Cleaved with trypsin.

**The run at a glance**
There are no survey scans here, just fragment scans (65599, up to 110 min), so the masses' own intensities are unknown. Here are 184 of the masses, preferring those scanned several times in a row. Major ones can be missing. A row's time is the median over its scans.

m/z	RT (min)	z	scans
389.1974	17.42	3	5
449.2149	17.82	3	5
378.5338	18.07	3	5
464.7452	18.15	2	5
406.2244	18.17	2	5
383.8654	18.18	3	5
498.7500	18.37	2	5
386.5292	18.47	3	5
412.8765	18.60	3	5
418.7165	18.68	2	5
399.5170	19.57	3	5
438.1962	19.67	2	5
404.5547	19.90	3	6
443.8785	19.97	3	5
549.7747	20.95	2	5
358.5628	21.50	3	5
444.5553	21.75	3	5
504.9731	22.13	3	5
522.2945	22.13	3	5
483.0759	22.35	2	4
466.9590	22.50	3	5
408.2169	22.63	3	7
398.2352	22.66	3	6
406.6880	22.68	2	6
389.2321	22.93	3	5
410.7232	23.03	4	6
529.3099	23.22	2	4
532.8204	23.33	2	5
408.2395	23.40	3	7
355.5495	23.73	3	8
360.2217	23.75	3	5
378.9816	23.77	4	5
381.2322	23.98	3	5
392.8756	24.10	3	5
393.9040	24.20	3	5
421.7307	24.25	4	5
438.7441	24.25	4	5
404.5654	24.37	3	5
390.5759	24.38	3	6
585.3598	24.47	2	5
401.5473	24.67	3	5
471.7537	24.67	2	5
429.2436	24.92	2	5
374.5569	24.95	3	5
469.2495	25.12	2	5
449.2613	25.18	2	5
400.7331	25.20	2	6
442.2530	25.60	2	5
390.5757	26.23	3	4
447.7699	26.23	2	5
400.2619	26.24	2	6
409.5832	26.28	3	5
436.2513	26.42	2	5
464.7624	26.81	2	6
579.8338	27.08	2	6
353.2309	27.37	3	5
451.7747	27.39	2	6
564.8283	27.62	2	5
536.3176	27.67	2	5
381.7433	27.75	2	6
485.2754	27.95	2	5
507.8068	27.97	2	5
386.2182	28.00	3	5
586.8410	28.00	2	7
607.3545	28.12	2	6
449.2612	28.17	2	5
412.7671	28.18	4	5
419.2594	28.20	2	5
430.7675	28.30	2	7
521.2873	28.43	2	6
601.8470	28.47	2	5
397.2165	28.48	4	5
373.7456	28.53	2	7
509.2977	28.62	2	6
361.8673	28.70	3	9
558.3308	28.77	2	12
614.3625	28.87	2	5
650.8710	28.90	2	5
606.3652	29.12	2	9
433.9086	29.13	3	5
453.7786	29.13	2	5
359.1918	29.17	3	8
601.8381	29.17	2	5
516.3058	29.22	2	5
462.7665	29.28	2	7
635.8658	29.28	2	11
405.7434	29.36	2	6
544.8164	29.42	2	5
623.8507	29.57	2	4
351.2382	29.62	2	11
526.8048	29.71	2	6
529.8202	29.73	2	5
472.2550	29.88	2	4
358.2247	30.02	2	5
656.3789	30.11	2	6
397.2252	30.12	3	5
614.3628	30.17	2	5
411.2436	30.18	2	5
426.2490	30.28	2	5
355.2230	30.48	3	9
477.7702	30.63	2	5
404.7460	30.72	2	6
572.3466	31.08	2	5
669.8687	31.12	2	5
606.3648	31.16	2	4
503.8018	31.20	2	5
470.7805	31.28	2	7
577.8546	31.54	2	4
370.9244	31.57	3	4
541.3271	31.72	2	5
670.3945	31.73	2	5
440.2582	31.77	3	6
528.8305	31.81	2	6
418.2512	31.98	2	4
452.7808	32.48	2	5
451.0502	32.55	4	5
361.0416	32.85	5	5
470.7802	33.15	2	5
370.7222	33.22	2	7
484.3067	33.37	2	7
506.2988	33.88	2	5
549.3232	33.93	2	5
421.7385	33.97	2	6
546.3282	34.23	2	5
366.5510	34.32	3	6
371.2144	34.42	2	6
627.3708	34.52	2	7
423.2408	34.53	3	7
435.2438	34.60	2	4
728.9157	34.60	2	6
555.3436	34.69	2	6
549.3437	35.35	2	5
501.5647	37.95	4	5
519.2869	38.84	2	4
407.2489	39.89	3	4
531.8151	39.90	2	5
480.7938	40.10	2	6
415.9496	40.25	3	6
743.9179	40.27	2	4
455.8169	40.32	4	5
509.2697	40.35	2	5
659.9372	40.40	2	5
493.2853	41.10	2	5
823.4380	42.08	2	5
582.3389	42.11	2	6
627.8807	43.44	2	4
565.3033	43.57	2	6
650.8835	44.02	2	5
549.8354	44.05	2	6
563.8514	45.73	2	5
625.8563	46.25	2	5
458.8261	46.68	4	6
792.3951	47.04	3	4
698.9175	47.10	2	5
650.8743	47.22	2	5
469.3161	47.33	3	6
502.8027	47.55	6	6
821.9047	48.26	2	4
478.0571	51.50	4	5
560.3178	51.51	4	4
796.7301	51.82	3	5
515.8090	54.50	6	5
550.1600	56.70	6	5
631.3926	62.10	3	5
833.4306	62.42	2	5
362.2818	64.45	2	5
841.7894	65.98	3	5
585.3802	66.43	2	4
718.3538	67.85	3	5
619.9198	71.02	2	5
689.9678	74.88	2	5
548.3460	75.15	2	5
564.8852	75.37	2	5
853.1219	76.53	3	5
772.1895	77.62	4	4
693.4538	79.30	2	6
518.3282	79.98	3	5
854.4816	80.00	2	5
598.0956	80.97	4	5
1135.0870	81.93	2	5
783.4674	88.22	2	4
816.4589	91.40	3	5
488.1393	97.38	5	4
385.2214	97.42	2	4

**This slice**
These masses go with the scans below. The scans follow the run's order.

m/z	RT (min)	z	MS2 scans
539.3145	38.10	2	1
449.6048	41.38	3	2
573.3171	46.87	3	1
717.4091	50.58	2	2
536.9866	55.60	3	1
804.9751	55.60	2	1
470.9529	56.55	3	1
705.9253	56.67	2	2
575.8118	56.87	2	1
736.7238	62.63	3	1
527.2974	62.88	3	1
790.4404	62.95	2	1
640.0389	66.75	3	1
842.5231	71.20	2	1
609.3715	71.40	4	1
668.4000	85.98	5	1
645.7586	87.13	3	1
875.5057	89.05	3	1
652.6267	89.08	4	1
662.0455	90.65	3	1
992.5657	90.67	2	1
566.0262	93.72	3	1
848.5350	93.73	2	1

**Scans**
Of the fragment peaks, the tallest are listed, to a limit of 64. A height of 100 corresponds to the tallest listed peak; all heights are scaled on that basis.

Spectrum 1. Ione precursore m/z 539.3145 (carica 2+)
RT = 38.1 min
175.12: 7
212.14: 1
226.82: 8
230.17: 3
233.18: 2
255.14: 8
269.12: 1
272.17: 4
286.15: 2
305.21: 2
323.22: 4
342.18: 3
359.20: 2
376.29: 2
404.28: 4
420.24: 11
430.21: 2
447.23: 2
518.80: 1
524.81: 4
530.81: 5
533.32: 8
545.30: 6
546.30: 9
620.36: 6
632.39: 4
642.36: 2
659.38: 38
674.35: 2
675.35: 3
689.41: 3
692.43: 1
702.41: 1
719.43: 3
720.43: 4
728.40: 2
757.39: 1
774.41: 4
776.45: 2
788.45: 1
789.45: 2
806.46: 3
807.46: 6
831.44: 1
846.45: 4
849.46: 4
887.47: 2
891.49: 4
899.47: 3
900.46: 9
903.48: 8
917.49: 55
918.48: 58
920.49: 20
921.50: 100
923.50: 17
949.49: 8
First choice: [TMTpro]-VESVSPR
Est. probability: 0.90
Peak assignments: 175.12 y(1), 272.17 y(2), 359.20 y(3), 545.30 y(5), 674.35 y(6), 404.28 b(1), 533.32 b(2), 620.36 b(3), 719.43 b(4), 806.46 b(5), 255.14 y(2)-NH3, 342.18 y(3)-NH3, 788.45 b(5)-H2O, 376.29 a(1), 305.21 whole tag

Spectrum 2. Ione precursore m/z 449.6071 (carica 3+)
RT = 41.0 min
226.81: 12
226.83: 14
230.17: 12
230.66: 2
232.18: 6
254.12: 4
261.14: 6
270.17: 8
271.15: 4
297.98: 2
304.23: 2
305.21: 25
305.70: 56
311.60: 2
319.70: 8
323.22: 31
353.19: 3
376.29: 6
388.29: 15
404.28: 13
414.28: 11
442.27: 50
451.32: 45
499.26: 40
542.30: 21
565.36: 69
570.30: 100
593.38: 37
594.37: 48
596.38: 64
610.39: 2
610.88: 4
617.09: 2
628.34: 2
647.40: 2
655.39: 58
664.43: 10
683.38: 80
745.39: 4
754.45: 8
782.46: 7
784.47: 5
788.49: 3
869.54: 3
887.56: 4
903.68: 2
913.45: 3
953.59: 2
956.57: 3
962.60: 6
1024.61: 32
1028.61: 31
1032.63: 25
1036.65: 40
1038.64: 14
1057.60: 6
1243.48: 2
First choice: NRVEAIVNK[TMTpro]
Est. probability: 0.99
Peak assignments: 451.32 y(1), 565.36 y(2), 664.43 y(3), 271.15 b(2), 499.26 b(4), 570.30 b(5), 683.38 b(6), 782.46 b(7), 647.40 y(3)-NH3, 254.12 b(2)-NH3, 353.19 b(3)-NH3, 542.30 a(5), 655.39 a(6), 754.45 a(7), 305.21 whole tag

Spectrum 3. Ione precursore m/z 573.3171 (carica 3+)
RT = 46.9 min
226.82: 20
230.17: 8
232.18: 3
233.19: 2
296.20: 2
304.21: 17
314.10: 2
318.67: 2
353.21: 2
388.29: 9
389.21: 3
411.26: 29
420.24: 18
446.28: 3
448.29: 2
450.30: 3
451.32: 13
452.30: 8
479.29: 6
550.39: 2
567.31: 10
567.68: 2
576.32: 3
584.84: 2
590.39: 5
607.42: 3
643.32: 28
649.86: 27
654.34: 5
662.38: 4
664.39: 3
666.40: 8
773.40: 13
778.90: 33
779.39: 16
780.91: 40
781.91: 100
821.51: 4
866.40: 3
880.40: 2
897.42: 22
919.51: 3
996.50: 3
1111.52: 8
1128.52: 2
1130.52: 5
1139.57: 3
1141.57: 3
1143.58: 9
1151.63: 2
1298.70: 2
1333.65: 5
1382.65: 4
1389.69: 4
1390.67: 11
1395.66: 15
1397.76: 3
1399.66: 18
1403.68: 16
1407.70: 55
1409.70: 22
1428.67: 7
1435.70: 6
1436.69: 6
First choice: [TMTpro]-DFSQDVDRK[TMTpro]
Est. probability: 0.99
Peak assignments: 451.32 y(1), 607.42 y(2), 304.21 y(2)^2+, 821.51 y(4), 411.26 y(4)^2+, 1151.63 y(7), 576.32 y(7)^2+, 1298.70 y(8), 649.86 y(8)^2+, 420.24 b(1), 567.31 b(2), 654.34 b(3), 897.42 b(5), 996.50 b(6), 1111.52 b(7), 590.39 y(2)-NH3, 353.21 y(3)-NH3^2+, 919.51 y(5)-NH3, 880.40 b(5)-NH3

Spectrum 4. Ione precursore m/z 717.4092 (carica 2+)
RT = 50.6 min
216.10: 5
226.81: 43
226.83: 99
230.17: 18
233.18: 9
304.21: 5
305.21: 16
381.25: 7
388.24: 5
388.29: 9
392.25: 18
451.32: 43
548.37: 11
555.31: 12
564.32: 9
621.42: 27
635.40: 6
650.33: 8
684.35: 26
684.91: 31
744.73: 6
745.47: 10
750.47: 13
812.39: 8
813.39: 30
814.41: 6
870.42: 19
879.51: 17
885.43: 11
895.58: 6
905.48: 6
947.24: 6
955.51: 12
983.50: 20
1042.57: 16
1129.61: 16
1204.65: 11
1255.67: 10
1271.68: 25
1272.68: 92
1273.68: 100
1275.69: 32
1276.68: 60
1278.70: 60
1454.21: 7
First choice: [TMTpro]-SYEEGLK[TMTpro]
Est. probability: 0.99
Peak assignments: 451.32 y(1), 621.42 y(3), 750.47 y(4), 879.51 y(5), 1042.57 y(6), 392.25 b(1), 555.31 b(2), 684.35 b(3), 813.39 b(4), 870.42 b(5), 983.50 b(6), 955.51 a(6), 305.21 whole tag

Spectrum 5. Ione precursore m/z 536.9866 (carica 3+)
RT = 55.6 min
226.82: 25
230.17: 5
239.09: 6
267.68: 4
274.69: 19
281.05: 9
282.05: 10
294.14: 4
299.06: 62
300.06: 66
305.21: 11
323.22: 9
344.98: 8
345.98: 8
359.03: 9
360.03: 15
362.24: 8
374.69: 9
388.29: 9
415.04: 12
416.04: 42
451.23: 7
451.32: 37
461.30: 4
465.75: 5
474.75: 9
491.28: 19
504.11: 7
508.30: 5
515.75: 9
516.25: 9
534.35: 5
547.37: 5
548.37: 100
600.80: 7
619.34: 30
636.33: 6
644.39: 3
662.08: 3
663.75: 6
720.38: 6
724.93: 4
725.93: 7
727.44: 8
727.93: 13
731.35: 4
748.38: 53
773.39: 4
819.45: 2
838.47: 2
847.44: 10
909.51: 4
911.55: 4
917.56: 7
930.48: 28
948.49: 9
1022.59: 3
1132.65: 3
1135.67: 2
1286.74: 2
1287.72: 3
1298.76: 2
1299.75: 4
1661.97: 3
First choice: [TMTpro]-GEQEVTIPK[TMTpro]
Est. probability: 0.99
Peak assignments: 451.32 y(1), 548.37 y(2), 274.69 y(2)^2+, 362.24 b(1), 491.28 b(2), 619.34 b(3), 748.38 b(4), 847.44 b(5), 948.49 b(6), 731.35 b(4)-NH3, 930.48 b(6)-H2O, 720.38 a(4), 819.45 a(5), 305.21 whole tag

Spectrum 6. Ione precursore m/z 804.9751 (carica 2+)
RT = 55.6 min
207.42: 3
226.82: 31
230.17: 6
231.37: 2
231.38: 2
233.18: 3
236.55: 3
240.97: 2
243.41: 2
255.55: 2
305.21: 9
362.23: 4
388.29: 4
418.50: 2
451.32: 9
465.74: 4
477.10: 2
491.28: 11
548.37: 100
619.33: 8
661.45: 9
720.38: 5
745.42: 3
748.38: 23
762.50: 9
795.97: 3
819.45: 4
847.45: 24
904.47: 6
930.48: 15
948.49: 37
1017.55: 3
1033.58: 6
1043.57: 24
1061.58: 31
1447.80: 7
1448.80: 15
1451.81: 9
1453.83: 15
Same neutral mass as scan 5, in a different charge state and at about the same time. The peaks in common include scan 5's b(1), b(2), b(3), b(4), b(5), b(6), y(1) and y(2).
First choice: [TMTpro]-GEQEVTIPK[TMTpro]
Est. probability: 0.99
Peak assignments: 451.32 y(1), 548.37 y(2), 661.45 y(3), 762.50 y(4), 362.23 b(1), 491.28 b(2), 619.33 b(3), 748.38 b(4), 847.45 b(5), 948.49 b(6), 1061.58 b(7), 930.48 b(6)-H2O, 1043.57 b(7)-H2O, 720.38 a(4), 819.45 a(5), 1033.58 a(7), 795.97 precursor-H2O^2+, 305.21 whole tag

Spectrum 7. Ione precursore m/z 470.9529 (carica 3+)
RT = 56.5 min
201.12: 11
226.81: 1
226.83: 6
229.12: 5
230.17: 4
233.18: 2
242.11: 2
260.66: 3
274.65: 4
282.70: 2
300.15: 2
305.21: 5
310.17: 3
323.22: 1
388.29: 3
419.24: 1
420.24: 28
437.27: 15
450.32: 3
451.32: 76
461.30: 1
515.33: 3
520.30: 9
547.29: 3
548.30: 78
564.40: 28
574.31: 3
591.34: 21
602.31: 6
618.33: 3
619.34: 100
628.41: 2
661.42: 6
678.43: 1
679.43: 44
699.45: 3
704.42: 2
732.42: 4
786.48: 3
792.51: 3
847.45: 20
First choice: [TMTpro]-DQAIDLK[TMTpro]
Est. probability: 0.99
Peak assignments: 451.32 y(1), 564.40 y(2), 282.70 y(2)^2+, 679.43 y(3), 792.51 y(4), 420.24 b(1), 548.30 b(2), 619.34 b(3), 732.42 b(4), 847.45 b(5), 661.42 y(3)-H2O, 602.31 b(3)-NH3, 520.30 a(2), 591.34 a(3), 704.42 a(4), 201.12 ID-CO internal, 229.12 ID internal, 300.15 AID internal, 305.21 whole tag

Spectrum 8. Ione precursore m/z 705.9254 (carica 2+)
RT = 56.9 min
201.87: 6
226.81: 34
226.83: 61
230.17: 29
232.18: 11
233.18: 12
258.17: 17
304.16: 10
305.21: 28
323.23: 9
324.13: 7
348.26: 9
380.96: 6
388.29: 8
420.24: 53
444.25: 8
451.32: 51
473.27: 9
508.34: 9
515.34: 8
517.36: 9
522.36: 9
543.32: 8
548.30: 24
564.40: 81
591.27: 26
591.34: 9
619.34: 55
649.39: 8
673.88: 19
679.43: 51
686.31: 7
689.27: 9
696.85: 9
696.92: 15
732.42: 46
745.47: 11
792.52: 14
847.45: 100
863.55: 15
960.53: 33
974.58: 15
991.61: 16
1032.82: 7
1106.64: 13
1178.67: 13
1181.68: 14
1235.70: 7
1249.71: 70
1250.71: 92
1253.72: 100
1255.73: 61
Same neutral mass as scan 7, at another charge and at about the same time. The peaks in common include scan 7's b(2), b(3), b(4), b(5), y(1), y(2), y(3) and y(4).
First choice: [TMTpro]-DQAIDLK[TMTpro]
Est. probability: 0.99
Peak assignments: 451.32 y(1), 564.40 y(2), 679.43 y(3), 792.52 y(4), 863.55 y(5), 991.61 y(6), 420.24 b(1), 548.30 b(2), 619.34 b(3), 732.42 b(4), 847.45 b(5), 960.53 b(6), 974.58 y(6)-NH3, 591.34 a(3), 696.92 precursor-H2O^2+, 305.21 whole tag

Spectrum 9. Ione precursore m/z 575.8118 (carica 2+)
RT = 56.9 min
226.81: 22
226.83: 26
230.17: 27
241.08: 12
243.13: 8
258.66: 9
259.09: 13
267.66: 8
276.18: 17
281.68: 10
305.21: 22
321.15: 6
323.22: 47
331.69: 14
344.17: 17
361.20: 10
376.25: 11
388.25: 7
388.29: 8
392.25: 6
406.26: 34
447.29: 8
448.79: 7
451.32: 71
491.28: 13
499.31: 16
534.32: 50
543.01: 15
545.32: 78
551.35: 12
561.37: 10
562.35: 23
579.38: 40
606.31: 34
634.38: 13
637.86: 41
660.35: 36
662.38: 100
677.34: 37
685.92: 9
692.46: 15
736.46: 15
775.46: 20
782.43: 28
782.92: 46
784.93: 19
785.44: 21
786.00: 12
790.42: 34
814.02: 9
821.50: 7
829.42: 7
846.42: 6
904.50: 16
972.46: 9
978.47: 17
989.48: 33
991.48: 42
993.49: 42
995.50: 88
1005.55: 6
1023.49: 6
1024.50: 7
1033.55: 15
First choice: [TMTpro]-ADDALWR
Est. probability: 0.95
Peak assignments: 361.20 y(2), 545.32 y(4), 660.35 y(5), 376.25 b(1), 491.28 b(2), 606.31 b(3), 677.34 b(4), 790.42 b(5), 344.17 y(2)-NH3, 305.21 whole tag
Likely also present: [TMTpro]-TQQIEELQK[TMTpro] (3+), giving 451.32 y(1), 534.32 b(2), 579.38 y(2), 662.38 b(3), 692.46 y(3), 775.46 b(4), 821.50 y(4), 904.50 b(5), 1033.55 b(6)

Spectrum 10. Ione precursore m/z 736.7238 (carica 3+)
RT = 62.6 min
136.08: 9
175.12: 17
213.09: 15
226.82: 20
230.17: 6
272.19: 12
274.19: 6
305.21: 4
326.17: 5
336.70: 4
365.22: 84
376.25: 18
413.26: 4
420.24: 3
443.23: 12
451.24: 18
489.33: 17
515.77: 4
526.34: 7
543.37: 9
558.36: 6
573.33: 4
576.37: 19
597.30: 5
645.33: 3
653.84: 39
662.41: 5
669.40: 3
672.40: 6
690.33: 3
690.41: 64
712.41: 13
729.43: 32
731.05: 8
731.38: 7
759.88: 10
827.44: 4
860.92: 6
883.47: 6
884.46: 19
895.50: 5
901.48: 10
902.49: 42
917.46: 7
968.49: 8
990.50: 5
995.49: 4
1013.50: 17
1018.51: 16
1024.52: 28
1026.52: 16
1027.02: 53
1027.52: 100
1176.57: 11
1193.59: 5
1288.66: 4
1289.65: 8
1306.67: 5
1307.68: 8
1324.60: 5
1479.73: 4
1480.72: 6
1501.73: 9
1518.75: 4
First choice: [TMTpro]-ALSNPDLYEGDGELRVR
Est. probability: 0.99
Peak assignments: 175.12 y(1), 274.19 y(2), 543.37 y(4), 272.19 y(4)^2+, 729.43 y(6), 365.22 y(6)^2+, 901.48 y(8), 451.24 y(8)^2+, 515.77 y(9)^2+, 1193.59 y(10), 597.30 y(10)^2+, 1306.67 y(11), 653.84 y(11)^2+, 1518.75 y(13), 759.88 y(13)^2+, 376.25 b(1), 489.33 b(2), 576.37 b(3), 690.41 b(4), 902.49 b(6), 1307.68 b(9), 1479.73 b(11), 413.26 y(3)-NH3, 526.34 y(4)-NH3, 712.41 y(6)-NH3, 827.44 y(7)-NH3, 883.47 y(8)-H2O, 884.46 y(8)-NH3, 1013.50 y(9)-NH3, 1176.57 y(10)-NH3, 1288.66 y(11)-H2O, 1501.73 y(13)-NH3, 558.36 b(3)-H2O, 672.40 b(4)-H2O, 662.41 a(4), 731.05 precursor-NH3^3+, 213.09 PD internal, 326.17 PDL internal, 136.08 Y immonium, 305.21 whole tag, 1480.72 b(11) 13C

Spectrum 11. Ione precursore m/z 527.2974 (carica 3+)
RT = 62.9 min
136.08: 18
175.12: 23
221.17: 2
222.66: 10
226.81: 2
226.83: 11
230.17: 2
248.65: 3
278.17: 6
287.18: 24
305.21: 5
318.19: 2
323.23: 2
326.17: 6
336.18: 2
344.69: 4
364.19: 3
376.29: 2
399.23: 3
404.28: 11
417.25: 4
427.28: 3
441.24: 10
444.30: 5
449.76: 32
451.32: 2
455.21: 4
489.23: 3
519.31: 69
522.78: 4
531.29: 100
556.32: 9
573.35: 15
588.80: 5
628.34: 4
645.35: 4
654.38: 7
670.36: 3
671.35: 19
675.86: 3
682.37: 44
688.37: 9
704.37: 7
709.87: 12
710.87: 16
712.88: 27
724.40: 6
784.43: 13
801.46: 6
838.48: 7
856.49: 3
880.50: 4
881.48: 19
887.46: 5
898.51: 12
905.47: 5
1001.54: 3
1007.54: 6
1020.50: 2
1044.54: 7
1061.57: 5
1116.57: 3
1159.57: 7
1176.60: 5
First choice: [TMTpro]-VDYPLDELRR
Est. probability: 0.99
Peak assignments: 175.12 y(1), 444.30 y(3), 222.66 y(3)^2+, 573.35 y(4), 287.18 y(4)^2+, 688.37 y(5), 344.69 y(5)^2+, 801.46 y(6), 898.51 y(7), 449.76 y(7)^2+, 1061.57 y(8), 531.29 y(8)^2+, 1176.60 y(9), 588.80 y(9)^2+, 404.28 b(1), 519.31 b(2), 682.37 b(3), 1007.54 b(6), 427.28 y(3)-NH3, 556.32 y(4)-NH3, 278.17 y(4)-H2O^2+, 670.36 y(5)-H2O, 671.35 y(5)-NH3, 336.18 y(5)-NH3^2+, 784.43 y(6)-NH3, 880.50 y(7)-H2O, 881.48 y(7)-NH3, 441.24 y(7)-NH3^2+, 1044.54 y(8)-NH3, 522.78 y(8)-NH3^2+, 1159.57 y(9)-NH3, 376.29 a(1), 654.38 a(3), 326.17 PLD internal, 399.23 ELR internal, 455.21 PLDE internal, 489.23 DYPL internal, 724.40 PLDELR internal, 136.08 Y immonium, 305.21 whole tag

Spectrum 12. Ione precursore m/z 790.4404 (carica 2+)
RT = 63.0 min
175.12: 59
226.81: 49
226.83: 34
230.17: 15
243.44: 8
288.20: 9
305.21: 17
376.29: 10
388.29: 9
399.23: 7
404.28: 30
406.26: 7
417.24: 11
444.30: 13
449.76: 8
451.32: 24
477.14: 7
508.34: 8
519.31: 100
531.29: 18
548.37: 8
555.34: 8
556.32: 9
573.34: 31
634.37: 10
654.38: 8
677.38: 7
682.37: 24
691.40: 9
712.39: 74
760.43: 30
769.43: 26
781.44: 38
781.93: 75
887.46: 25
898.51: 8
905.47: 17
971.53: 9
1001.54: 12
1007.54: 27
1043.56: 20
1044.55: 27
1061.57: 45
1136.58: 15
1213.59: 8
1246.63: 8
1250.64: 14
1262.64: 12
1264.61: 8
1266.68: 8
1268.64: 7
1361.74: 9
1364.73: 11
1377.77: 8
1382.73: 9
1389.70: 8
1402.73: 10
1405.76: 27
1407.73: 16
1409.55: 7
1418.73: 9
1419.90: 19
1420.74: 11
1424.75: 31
Same neutral mass as scan 11, in a different charge state and at about the same time. Recurring here: scan 11's b(6), y(1), y(3), y(4), y(7), y(7)^2+, y(8) and y(8)^2+.
First choice: [TMTpro]-VDYPLDELRR
Est. probability: 0.98
Peak assignments: 175.12 y(1), 444.30 y(3), 573.34 y(4), 898.51 y(7), 449.76 y(7)^2+, 1061.57 y(8), 531.29 y(8)^2+, 404.28 b(1), 519.31 b(2), 682.37 b(3), 1007.54 b(6), 1136.58 b(7), 1405.76 b(9), 555.34 y(4)-H2O, 556.32 y(4)-NH3, 1043.56 y(8)-H2O, 1044.55 y(8)-NH3, 376.29 a(1), 654.38 a(3), 1377.77 a(9), 781.44 precursor-H2O^2+, 781.93 precursor-NH3^2+, 399.23 ELR internal, 305.21 whole tag

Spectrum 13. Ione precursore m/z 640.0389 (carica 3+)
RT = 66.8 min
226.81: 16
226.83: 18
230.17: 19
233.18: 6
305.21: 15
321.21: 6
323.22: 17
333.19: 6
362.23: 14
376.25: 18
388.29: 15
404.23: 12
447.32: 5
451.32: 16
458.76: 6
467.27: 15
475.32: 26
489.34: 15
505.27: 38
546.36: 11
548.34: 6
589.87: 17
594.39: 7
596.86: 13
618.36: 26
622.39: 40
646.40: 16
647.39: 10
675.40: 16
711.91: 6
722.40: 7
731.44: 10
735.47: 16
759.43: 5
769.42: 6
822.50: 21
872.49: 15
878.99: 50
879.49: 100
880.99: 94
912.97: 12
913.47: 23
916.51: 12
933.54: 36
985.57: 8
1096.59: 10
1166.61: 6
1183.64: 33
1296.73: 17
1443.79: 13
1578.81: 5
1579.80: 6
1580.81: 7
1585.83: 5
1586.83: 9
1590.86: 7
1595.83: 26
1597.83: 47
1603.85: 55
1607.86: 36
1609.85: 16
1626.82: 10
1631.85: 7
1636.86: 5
First choice: [TMTpro]-GLFISYPNK[TMTpro]DR
Est. probability: 0.99
Peak assignments: 933.54 y(5), 467.27 y(5)^2+, 1183.64 y(7), 1296.73 y(8), 1443.79 y(9), 722.40 y(9)^2+, 362.23 b(1), 475.32 b(2), 622.39 b(3), 735.47 b(4), 822.50 b(5), 985.57 b(6), 916.51 y(5)-NH3, 458.76 y(5)-NH3^2+, 1166.61 y(7)-NH3, 447.32 a(2), 594.39 a(3), 759.43 PNK[TMTpro]D internal, 305.21 whole tag

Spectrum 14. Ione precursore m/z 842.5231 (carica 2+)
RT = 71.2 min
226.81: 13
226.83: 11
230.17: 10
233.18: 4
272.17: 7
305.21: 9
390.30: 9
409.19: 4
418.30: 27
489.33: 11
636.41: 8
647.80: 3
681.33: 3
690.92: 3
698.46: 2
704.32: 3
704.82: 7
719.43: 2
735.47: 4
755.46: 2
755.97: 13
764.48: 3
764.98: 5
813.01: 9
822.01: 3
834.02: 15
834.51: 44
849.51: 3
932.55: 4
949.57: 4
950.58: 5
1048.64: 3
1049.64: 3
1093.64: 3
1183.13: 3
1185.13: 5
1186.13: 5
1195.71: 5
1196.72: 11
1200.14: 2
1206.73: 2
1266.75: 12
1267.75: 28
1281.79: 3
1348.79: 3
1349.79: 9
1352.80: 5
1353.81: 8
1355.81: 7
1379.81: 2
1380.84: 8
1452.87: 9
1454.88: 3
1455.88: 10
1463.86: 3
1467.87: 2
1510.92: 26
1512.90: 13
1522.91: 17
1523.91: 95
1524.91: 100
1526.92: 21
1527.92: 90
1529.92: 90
First choice: [TMTpro]-LAFVNK[TMTpro]LDR
Est. probability: 0.90
Peak assignments: 949.57 y(5), 1048.64 y(6), 1195.71 y(7), 1266.75 y(8), 418.30 b(1), 489.33 b(2), 636.41 b(3), 735.47 b(4), 849.51 b(5), 755.46 b(8)^2+, 932.55 y(5)-NH3, 390.30 a(1), 834.02 precursor-NH3^2+, 305.21 whole tag, 1049.64 y(6) 13C

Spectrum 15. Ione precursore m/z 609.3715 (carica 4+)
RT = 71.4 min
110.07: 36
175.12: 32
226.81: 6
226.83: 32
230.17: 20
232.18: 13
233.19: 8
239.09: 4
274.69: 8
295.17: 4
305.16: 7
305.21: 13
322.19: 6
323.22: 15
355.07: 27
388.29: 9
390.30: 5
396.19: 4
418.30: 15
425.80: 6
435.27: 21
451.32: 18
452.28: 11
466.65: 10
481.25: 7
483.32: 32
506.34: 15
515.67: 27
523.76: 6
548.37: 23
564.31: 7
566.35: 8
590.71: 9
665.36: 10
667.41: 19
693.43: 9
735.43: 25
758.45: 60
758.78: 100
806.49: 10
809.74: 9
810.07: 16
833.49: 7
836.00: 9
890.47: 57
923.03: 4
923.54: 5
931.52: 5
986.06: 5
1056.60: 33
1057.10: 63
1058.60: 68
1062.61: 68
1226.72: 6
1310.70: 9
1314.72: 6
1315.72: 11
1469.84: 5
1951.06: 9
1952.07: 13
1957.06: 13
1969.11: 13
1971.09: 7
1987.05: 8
First choice: [TMTpro]-LK[TMTpro]DK[TMTpro]FPQTELFR
Est. probability: 0.99
Peak assignments: 175.12 y(1), 322.19 y(2), 435.27 y(3), 564.31 y(4), 665.36 y(5), 890.47 y(7), 1469.84 y(9), 735.43 y(9)^2+, 418.30 b(1), 425.80 b(2)^2+, 483.32 b(3)^2+, 466.65 b(4)^3+, 515.67 b(5)^3+, 590.71 b(7)^3+, 667.41 b(9)^3+, 305.16 y(2)-NH3, 390.30 a(1), 305.21 whole tag

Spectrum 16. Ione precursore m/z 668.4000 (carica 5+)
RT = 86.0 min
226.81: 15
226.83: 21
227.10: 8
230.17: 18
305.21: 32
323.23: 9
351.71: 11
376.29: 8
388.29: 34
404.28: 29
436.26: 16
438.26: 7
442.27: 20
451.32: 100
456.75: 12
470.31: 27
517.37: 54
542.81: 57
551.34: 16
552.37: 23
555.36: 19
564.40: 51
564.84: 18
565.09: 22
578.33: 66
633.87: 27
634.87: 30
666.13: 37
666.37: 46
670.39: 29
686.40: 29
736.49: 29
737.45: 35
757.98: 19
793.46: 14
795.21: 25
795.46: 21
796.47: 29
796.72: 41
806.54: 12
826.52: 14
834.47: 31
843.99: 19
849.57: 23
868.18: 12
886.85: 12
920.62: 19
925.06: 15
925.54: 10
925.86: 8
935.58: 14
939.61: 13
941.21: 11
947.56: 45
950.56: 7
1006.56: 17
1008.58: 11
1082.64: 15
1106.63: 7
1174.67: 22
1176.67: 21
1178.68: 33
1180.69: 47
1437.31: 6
First choice: [TMTpro]-VLYGPGDK[TMTpro]FTHK[TMTpro]FEELLK[TMTpro]
Est. probability: 0.99
Peak assignments: 451.32 y(1), 564.40 y(2), 806.54 y(4), 935.58 y(5), 1082.64 y(6), 757.98 y(7)^2+, 826.52 y(8)^2+, 551.34 y(8)^3+, 950.56 y(10)^2+, 886.85 y(15)^3+, 941.21 y(16)^3+, 404.28 b(1), 517.37 b(2), 737.45 b(4), 1006.56 b(7), 793.46 b(9)^2+, 843.99 b(10)^2+, 925.54 b(16)^3+, 376.29 a(1), 305.21 whole tag
Likely also present: [TMTpro]-MPTSLIHALALTK[TMTpro] (3+), giving 552.37 y(2), 736.49 y(4), 834.47 b(5), 849.57 y(5), 920.62 y(6), 947.56 b(6)

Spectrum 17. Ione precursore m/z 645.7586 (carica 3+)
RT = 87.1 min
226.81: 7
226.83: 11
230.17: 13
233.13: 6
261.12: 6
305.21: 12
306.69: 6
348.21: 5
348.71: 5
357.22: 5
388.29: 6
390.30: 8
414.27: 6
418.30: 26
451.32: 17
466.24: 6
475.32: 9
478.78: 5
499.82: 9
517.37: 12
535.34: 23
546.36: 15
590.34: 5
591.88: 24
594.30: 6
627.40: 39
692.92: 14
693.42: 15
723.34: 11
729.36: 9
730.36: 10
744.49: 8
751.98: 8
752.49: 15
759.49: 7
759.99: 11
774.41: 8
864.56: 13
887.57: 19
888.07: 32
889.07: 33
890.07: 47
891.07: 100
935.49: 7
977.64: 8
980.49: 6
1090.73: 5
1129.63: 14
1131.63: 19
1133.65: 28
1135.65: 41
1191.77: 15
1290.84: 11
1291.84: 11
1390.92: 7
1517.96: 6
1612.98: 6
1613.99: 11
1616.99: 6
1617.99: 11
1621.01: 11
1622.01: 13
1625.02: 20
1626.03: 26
First choice: [TMTpro]-LQVVTLLGSLRK[TMTpro]
Est. probability: 0.90
Peak assignments: 451.32 y(1), 864.56 y(5), 977.64 y(6), 1090.73 y(7), 1191.77 y(8), 1290.84 y(9), 1517.96 y(11), 759.49 y(11)^2+, 418.30 b(1), 546.36 b(2), 744.49 b(4), 390.30 a(1), 305.21 whole tag, 759.99 y(11)^2+ 13C, 1291.84 y(9) 13C

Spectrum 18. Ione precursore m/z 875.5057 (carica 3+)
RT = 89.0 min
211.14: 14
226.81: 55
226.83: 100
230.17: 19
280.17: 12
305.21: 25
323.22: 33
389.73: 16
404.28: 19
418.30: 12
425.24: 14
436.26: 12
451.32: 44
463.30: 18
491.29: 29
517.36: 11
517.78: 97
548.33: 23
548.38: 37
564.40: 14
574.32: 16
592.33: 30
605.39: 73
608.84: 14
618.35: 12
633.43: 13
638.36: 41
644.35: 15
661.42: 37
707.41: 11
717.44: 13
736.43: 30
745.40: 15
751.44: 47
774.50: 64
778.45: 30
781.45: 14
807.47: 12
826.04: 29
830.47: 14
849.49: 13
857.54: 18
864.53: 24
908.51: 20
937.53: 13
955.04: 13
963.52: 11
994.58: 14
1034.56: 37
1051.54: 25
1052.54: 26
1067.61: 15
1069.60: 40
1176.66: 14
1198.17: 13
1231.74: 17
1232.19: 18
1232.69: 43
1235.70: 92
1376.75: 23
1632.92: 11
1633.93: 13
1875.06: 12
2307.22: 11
First choice: [TMTpro]-MLTGAANAISAAP[Oxidation]LITAMGPK[TMTpro] isolated at M+1
Est. probability: 0.90
Peak assignments: 451.32 y(1), 548.38 y(2), 605.39 y(3), 736.43 y(4), 807.47 y(5), 908.51 y(6), 436.26 b(1), 707.41 b(4), 778.45 b(5), 849.49 b(6), 963.52 b(7), 1034.56 b(8), 1376.75 b(12), 305.21 whole tag

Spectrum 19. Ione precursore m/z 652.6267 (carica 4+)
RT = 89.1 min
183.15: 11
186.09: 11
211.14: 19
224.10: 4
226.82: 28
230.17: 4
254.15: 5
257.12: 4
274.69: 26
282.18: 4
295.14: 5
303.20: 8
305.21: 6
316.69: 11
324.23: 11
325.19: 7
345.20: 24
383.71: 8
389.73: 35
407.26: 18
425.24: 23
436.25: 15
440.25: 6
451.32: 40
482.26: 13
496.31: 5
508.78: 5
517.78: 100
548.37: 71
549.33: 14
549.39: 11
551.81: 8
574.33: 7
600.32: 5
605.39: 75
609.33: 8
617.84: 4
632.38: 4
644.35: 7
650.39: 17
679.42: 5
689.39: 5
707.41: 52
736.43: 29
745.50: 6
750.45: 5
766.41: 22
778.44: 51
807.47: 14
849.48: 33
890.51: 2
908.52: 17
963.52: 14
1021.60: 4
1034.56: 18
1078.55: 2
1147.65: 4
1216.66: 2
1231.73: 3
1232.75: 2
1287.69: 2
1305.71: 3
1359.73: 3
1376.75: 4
First choice: [TMTpro]-MLTGAANAISAAPLITAMGPK[TMTpro]
Est. probability: 0.99
Peak assignments: 451.32 y(1), 548.37 y(2), 274.69 y(2)^2+, 605.39 y(3), 303.20 y(3)^2+, 736.43 y(4), 807.47 y(5), 908.52 y(6), 1021.60 y(7), 1231.73 y(9), 436.25 b(1), 650.39 b(3), 707.41 b(4), 778.44 b(5), 849.48 b(6), 963.52 b(7), 1034.56 b(8), 1147.65 b(9), 1305.71 b(11), 1376.75 b(12), 890.51 y(6)-H2O, 632.38 b(3)-H2O, 689.39 b(4)-H2O, 1216.66 b(10)-H2O, 1287.69 b(11)-H2O, 1359.73 b(12)-NH3, 750.45 a(5), 183.15 PL-CO internal, 186.09 AN internal, 211.14 PL internal, 257.12 AAN internal, 282.18 APL internal, 324.23 PLI internal, 496.31 PLITA internal, 305.21 whole tag

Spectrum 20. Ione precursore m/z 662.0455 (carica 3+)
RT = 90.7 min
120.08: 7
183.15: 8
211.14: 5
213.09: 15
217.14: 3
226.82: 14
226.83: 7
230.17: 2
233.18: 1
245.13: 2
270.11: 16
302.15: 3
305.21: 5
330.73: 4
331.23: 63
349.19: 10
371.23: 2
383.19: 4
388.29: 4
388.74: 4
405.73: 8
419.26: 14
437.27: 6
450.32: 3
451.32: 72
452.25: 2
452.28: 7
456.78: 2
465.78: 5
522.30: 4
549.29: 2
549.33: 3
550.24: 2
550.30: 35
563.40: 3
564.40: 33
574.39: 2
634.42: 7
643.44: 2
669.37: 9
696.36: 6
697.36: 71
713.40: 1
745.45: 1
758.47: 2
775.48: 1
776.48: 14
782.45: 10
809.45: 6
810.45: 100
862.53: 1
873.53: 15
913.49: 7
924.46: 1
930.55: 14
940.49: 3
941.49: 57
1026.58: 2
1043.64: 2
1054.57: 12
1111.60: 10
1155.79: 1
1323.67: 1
First choice: [TMTpro]-NMFLMLGPDPLK[TMTpro]
Est. probability: 0.99
Peak assignments: 451.32 y(1), 564.40 y(2), 331.23 y(3)^2+, 776.48 y(4), 388.74 y(4)^2+, 873.53 y(5), 437.27 y(5)^2+, 930.55 y(6), 465.78 y(6)^2+, 1043.64 y(7), 419.26 b(1), 550.30 b(2), 697.36 b(3), 810.45 b(4), 941.49 b(5), 1054.57 b(6), 1111.60 b(7), 1323.67 b(9), 643.44 y(3)-H2O, 758.47 y(4)-H2O, 456.78 y(6)-H2O^2+, 924.46 b(5)-NH3, 522.30 a(2), 669.37 a(3), 782.45 a(4), 913.49 a(5), 1026.58 a(6), 183.15 PL-CO internal, 211.14 PL internal, 213.09 PD internal, 217.14 LM-CO internal, 245.13 LM internal, 270.11 GPD internal, 302.15 MLG internal, 383.19 LGPD internal, 120.08 F immonium, 305.21 whole tag

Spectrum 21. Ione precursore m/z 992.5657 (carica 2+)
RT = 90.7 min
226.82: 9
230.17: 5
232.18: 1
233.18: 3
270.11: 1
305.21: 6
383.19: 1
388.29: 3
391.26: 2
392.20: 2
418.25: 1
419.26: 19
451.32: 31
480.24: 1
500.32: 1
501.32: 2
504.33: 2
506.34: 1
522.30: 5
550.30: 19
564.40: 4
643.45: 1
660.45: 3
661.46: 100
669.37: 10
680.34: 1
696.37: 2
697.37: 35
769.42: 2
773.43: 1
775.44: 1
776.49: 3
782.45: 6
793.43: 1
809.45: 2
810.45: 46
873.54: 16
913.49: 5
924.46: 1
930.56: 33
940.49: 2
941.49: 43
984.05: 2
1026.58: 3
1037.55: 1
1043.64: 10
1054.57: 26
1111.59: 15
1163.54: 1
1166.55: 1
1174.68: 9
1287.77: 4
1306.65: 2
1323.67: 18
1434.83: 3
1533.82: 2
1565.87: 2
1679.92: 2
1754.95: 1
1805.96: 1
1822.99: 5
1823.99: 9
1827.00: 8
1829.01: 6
The same neutral mass as scan 20, in a different charge state and at about the same time. Recurring here: that scan's b(7), b(9), y(1), y(2), y(4), y(5), y(6) and y(7).
First choice: [TMTpro]-NMFLMLGPDPLK[TMTpro]
Est. probability: 0.99
Peak assignments: 451.32 y(1), 564.40 y(2), 661.46 y(3), 776.49 y(4), 873.54 y(5), 930.56 y(6), 1043.64 y(7), 1174.68 y(8), 1287.77 y(9), 1434.83 y(10), 1565.87 y(11), 419.26 b(1), 550.30 b(2), 697.37 b(3), 810.45 b(4), 941.49 b(5), 1054.57 b(6), 1111.59 b(7), 1323.67 b(9), 1533.82 b(11), 643.45 y(3)-H2O, 680.34 b(3)-NH3, 793.43 b(4)-NH3, 924.46 b(5)-NH3, 1037.55 b(6)-NH3, 1306.65 b(9)-NH3, 391.26 a(1), 522.30 a(2), 669.37 a(3), 782.45 a(4), 913.49 a(5), 1026.58 a(6), 984.05 precursor-NH3^2+, 270.11 GPD internal, 383.19 LGPD internal, 392.20 MFL internal, 305.21 whole tag

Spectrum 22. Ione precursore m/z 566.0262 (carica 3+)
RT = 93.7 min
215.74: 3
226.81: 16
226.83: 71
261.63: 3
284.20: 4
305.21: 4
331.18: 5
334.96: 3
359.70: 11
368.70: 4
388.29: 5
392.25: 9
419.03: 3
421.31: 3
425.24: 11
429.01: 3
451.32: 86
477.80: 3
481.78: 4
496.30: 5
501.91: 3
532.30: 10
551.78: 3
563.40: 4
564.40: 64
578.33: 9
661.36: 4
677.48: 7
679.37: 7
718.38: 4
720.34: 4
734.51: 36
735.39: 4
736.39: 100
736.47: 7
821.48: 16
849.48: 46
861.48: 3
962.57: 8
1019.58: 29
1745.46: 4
First choice: [TMTpro]-SWTGLLGLLK[TMTpro]
Est. probability: 0.99
Peak assignments: 451.32 y(1), 564.40 y(2), 677.48 y(3), 734.51 y(4), 392.25 b(1), 578.33 b(2), 679.37 b(3), 736.39 b(4), 849.48 b(5), 962.57 b(6), 1019.58 b(7), 661.36 b(3)-H2O, 718.38 b(4)-H2O, 821.48 a(5), 284.20 GLL internal, 305.21 whole tag

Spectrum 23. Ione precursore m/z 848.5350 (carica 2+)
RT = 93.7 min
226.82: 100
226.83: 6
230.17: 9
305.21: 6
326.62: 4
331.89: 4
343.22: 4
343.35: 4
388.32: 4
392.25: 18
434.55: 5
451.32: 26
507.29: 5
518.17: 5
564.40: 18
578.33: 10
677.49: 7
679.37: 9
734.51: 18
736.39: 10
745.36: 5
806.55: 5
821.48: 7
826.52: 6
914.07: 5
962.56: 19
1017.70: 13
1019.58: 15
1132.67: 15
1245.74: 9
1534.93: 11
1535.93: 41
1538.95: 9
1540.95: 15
The same neutral mass as scan 22, in a different charge state and at about the same time. Shared peaks include that scan's b(3), b(4), b(6), b(7), y(1), y(2), y(3) and y(4).
First choice: [TMTpro]-SWTGLLGLLK[TMTpro]
Est. probability: 0.99
Peak assignments: 451.32 y(1), 564.40 y(2), 677.49 y(3), 734.51 y(4), 1017.70 y(7), 392.25 b(1), 578.33 b(2), 679.37 b(3), 736.39 b(4), 962.56 b(6), 1019.58 b(7), 1132.67 b(8), 1245.74 b(9), 305.21 whole tag

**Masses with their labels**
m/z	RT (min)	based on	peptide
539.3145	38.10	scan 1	[TMTpro]-VESVSPR
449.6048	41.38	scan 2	NRVEAIVNK[TMTpro]
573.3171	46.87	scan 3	[TMTpro]-DFSQDVDRK[TMTpro]
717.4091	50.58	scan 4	[TMTpro]-SYEEGLK[TMTpro]
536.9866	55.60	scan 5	[TMTpro]-GEQEVTIPK[TMTpro]
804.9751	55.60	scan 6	[TMTpro]-GEQEVTIPK[TMTpro]
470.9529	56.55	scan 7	[TMTpro]-DQAIDLK[TMTpro]
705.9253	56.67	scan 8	[TMTpro]-DQAIDLK[TMTpro]
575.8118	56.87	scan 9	[TMTpro]-ADDALWR
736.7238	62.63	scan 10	[TMTpro]-ALSNPDLYEGDGELRVR
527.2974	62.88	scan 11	[TMTpro]-VDYPLDELRR
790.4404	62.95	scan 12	[TMTpro]-VDYPLDELRR
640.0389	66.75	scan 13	[TMTpro]-GLFISYPNK[TMTpro]DR
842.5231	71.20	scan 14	[TMTpro]-LAFVNK[TMTpro]LDR
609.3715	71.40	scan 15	[TMTpro]-LK[TMTpro]DK[TMTpro]FPQTELFR
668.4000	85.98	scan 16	[TMTpro]-VLYGPGDK[TMTpro]FTHK[TMTpro]FEELLK[TMTpro]
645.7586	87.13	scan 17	[TMTpro]-LQVVTLLGSLRK[TMTpro]
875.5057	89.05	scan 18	[TMTpro]-MLTGAANAISAAP[Oxidation]LITAMGPK[TMTpro] isolated at M+1
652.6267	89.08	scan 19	[TMTpro]-MLTGAANAISAAPLITAMGPK[TMTpro]
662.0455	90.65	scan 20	[TMTpro]-NMFLMLGPDPLK[TMTpro]
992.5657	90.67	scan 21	[TMTpro]-NMFLMLGPDPLK[TMTpro]
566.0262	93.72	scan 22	[TMTpro]-SWTGLLGLLK[TMTpro]
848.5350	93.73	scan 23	[TMTpro]-SWTGLLGLLK[TMTpro]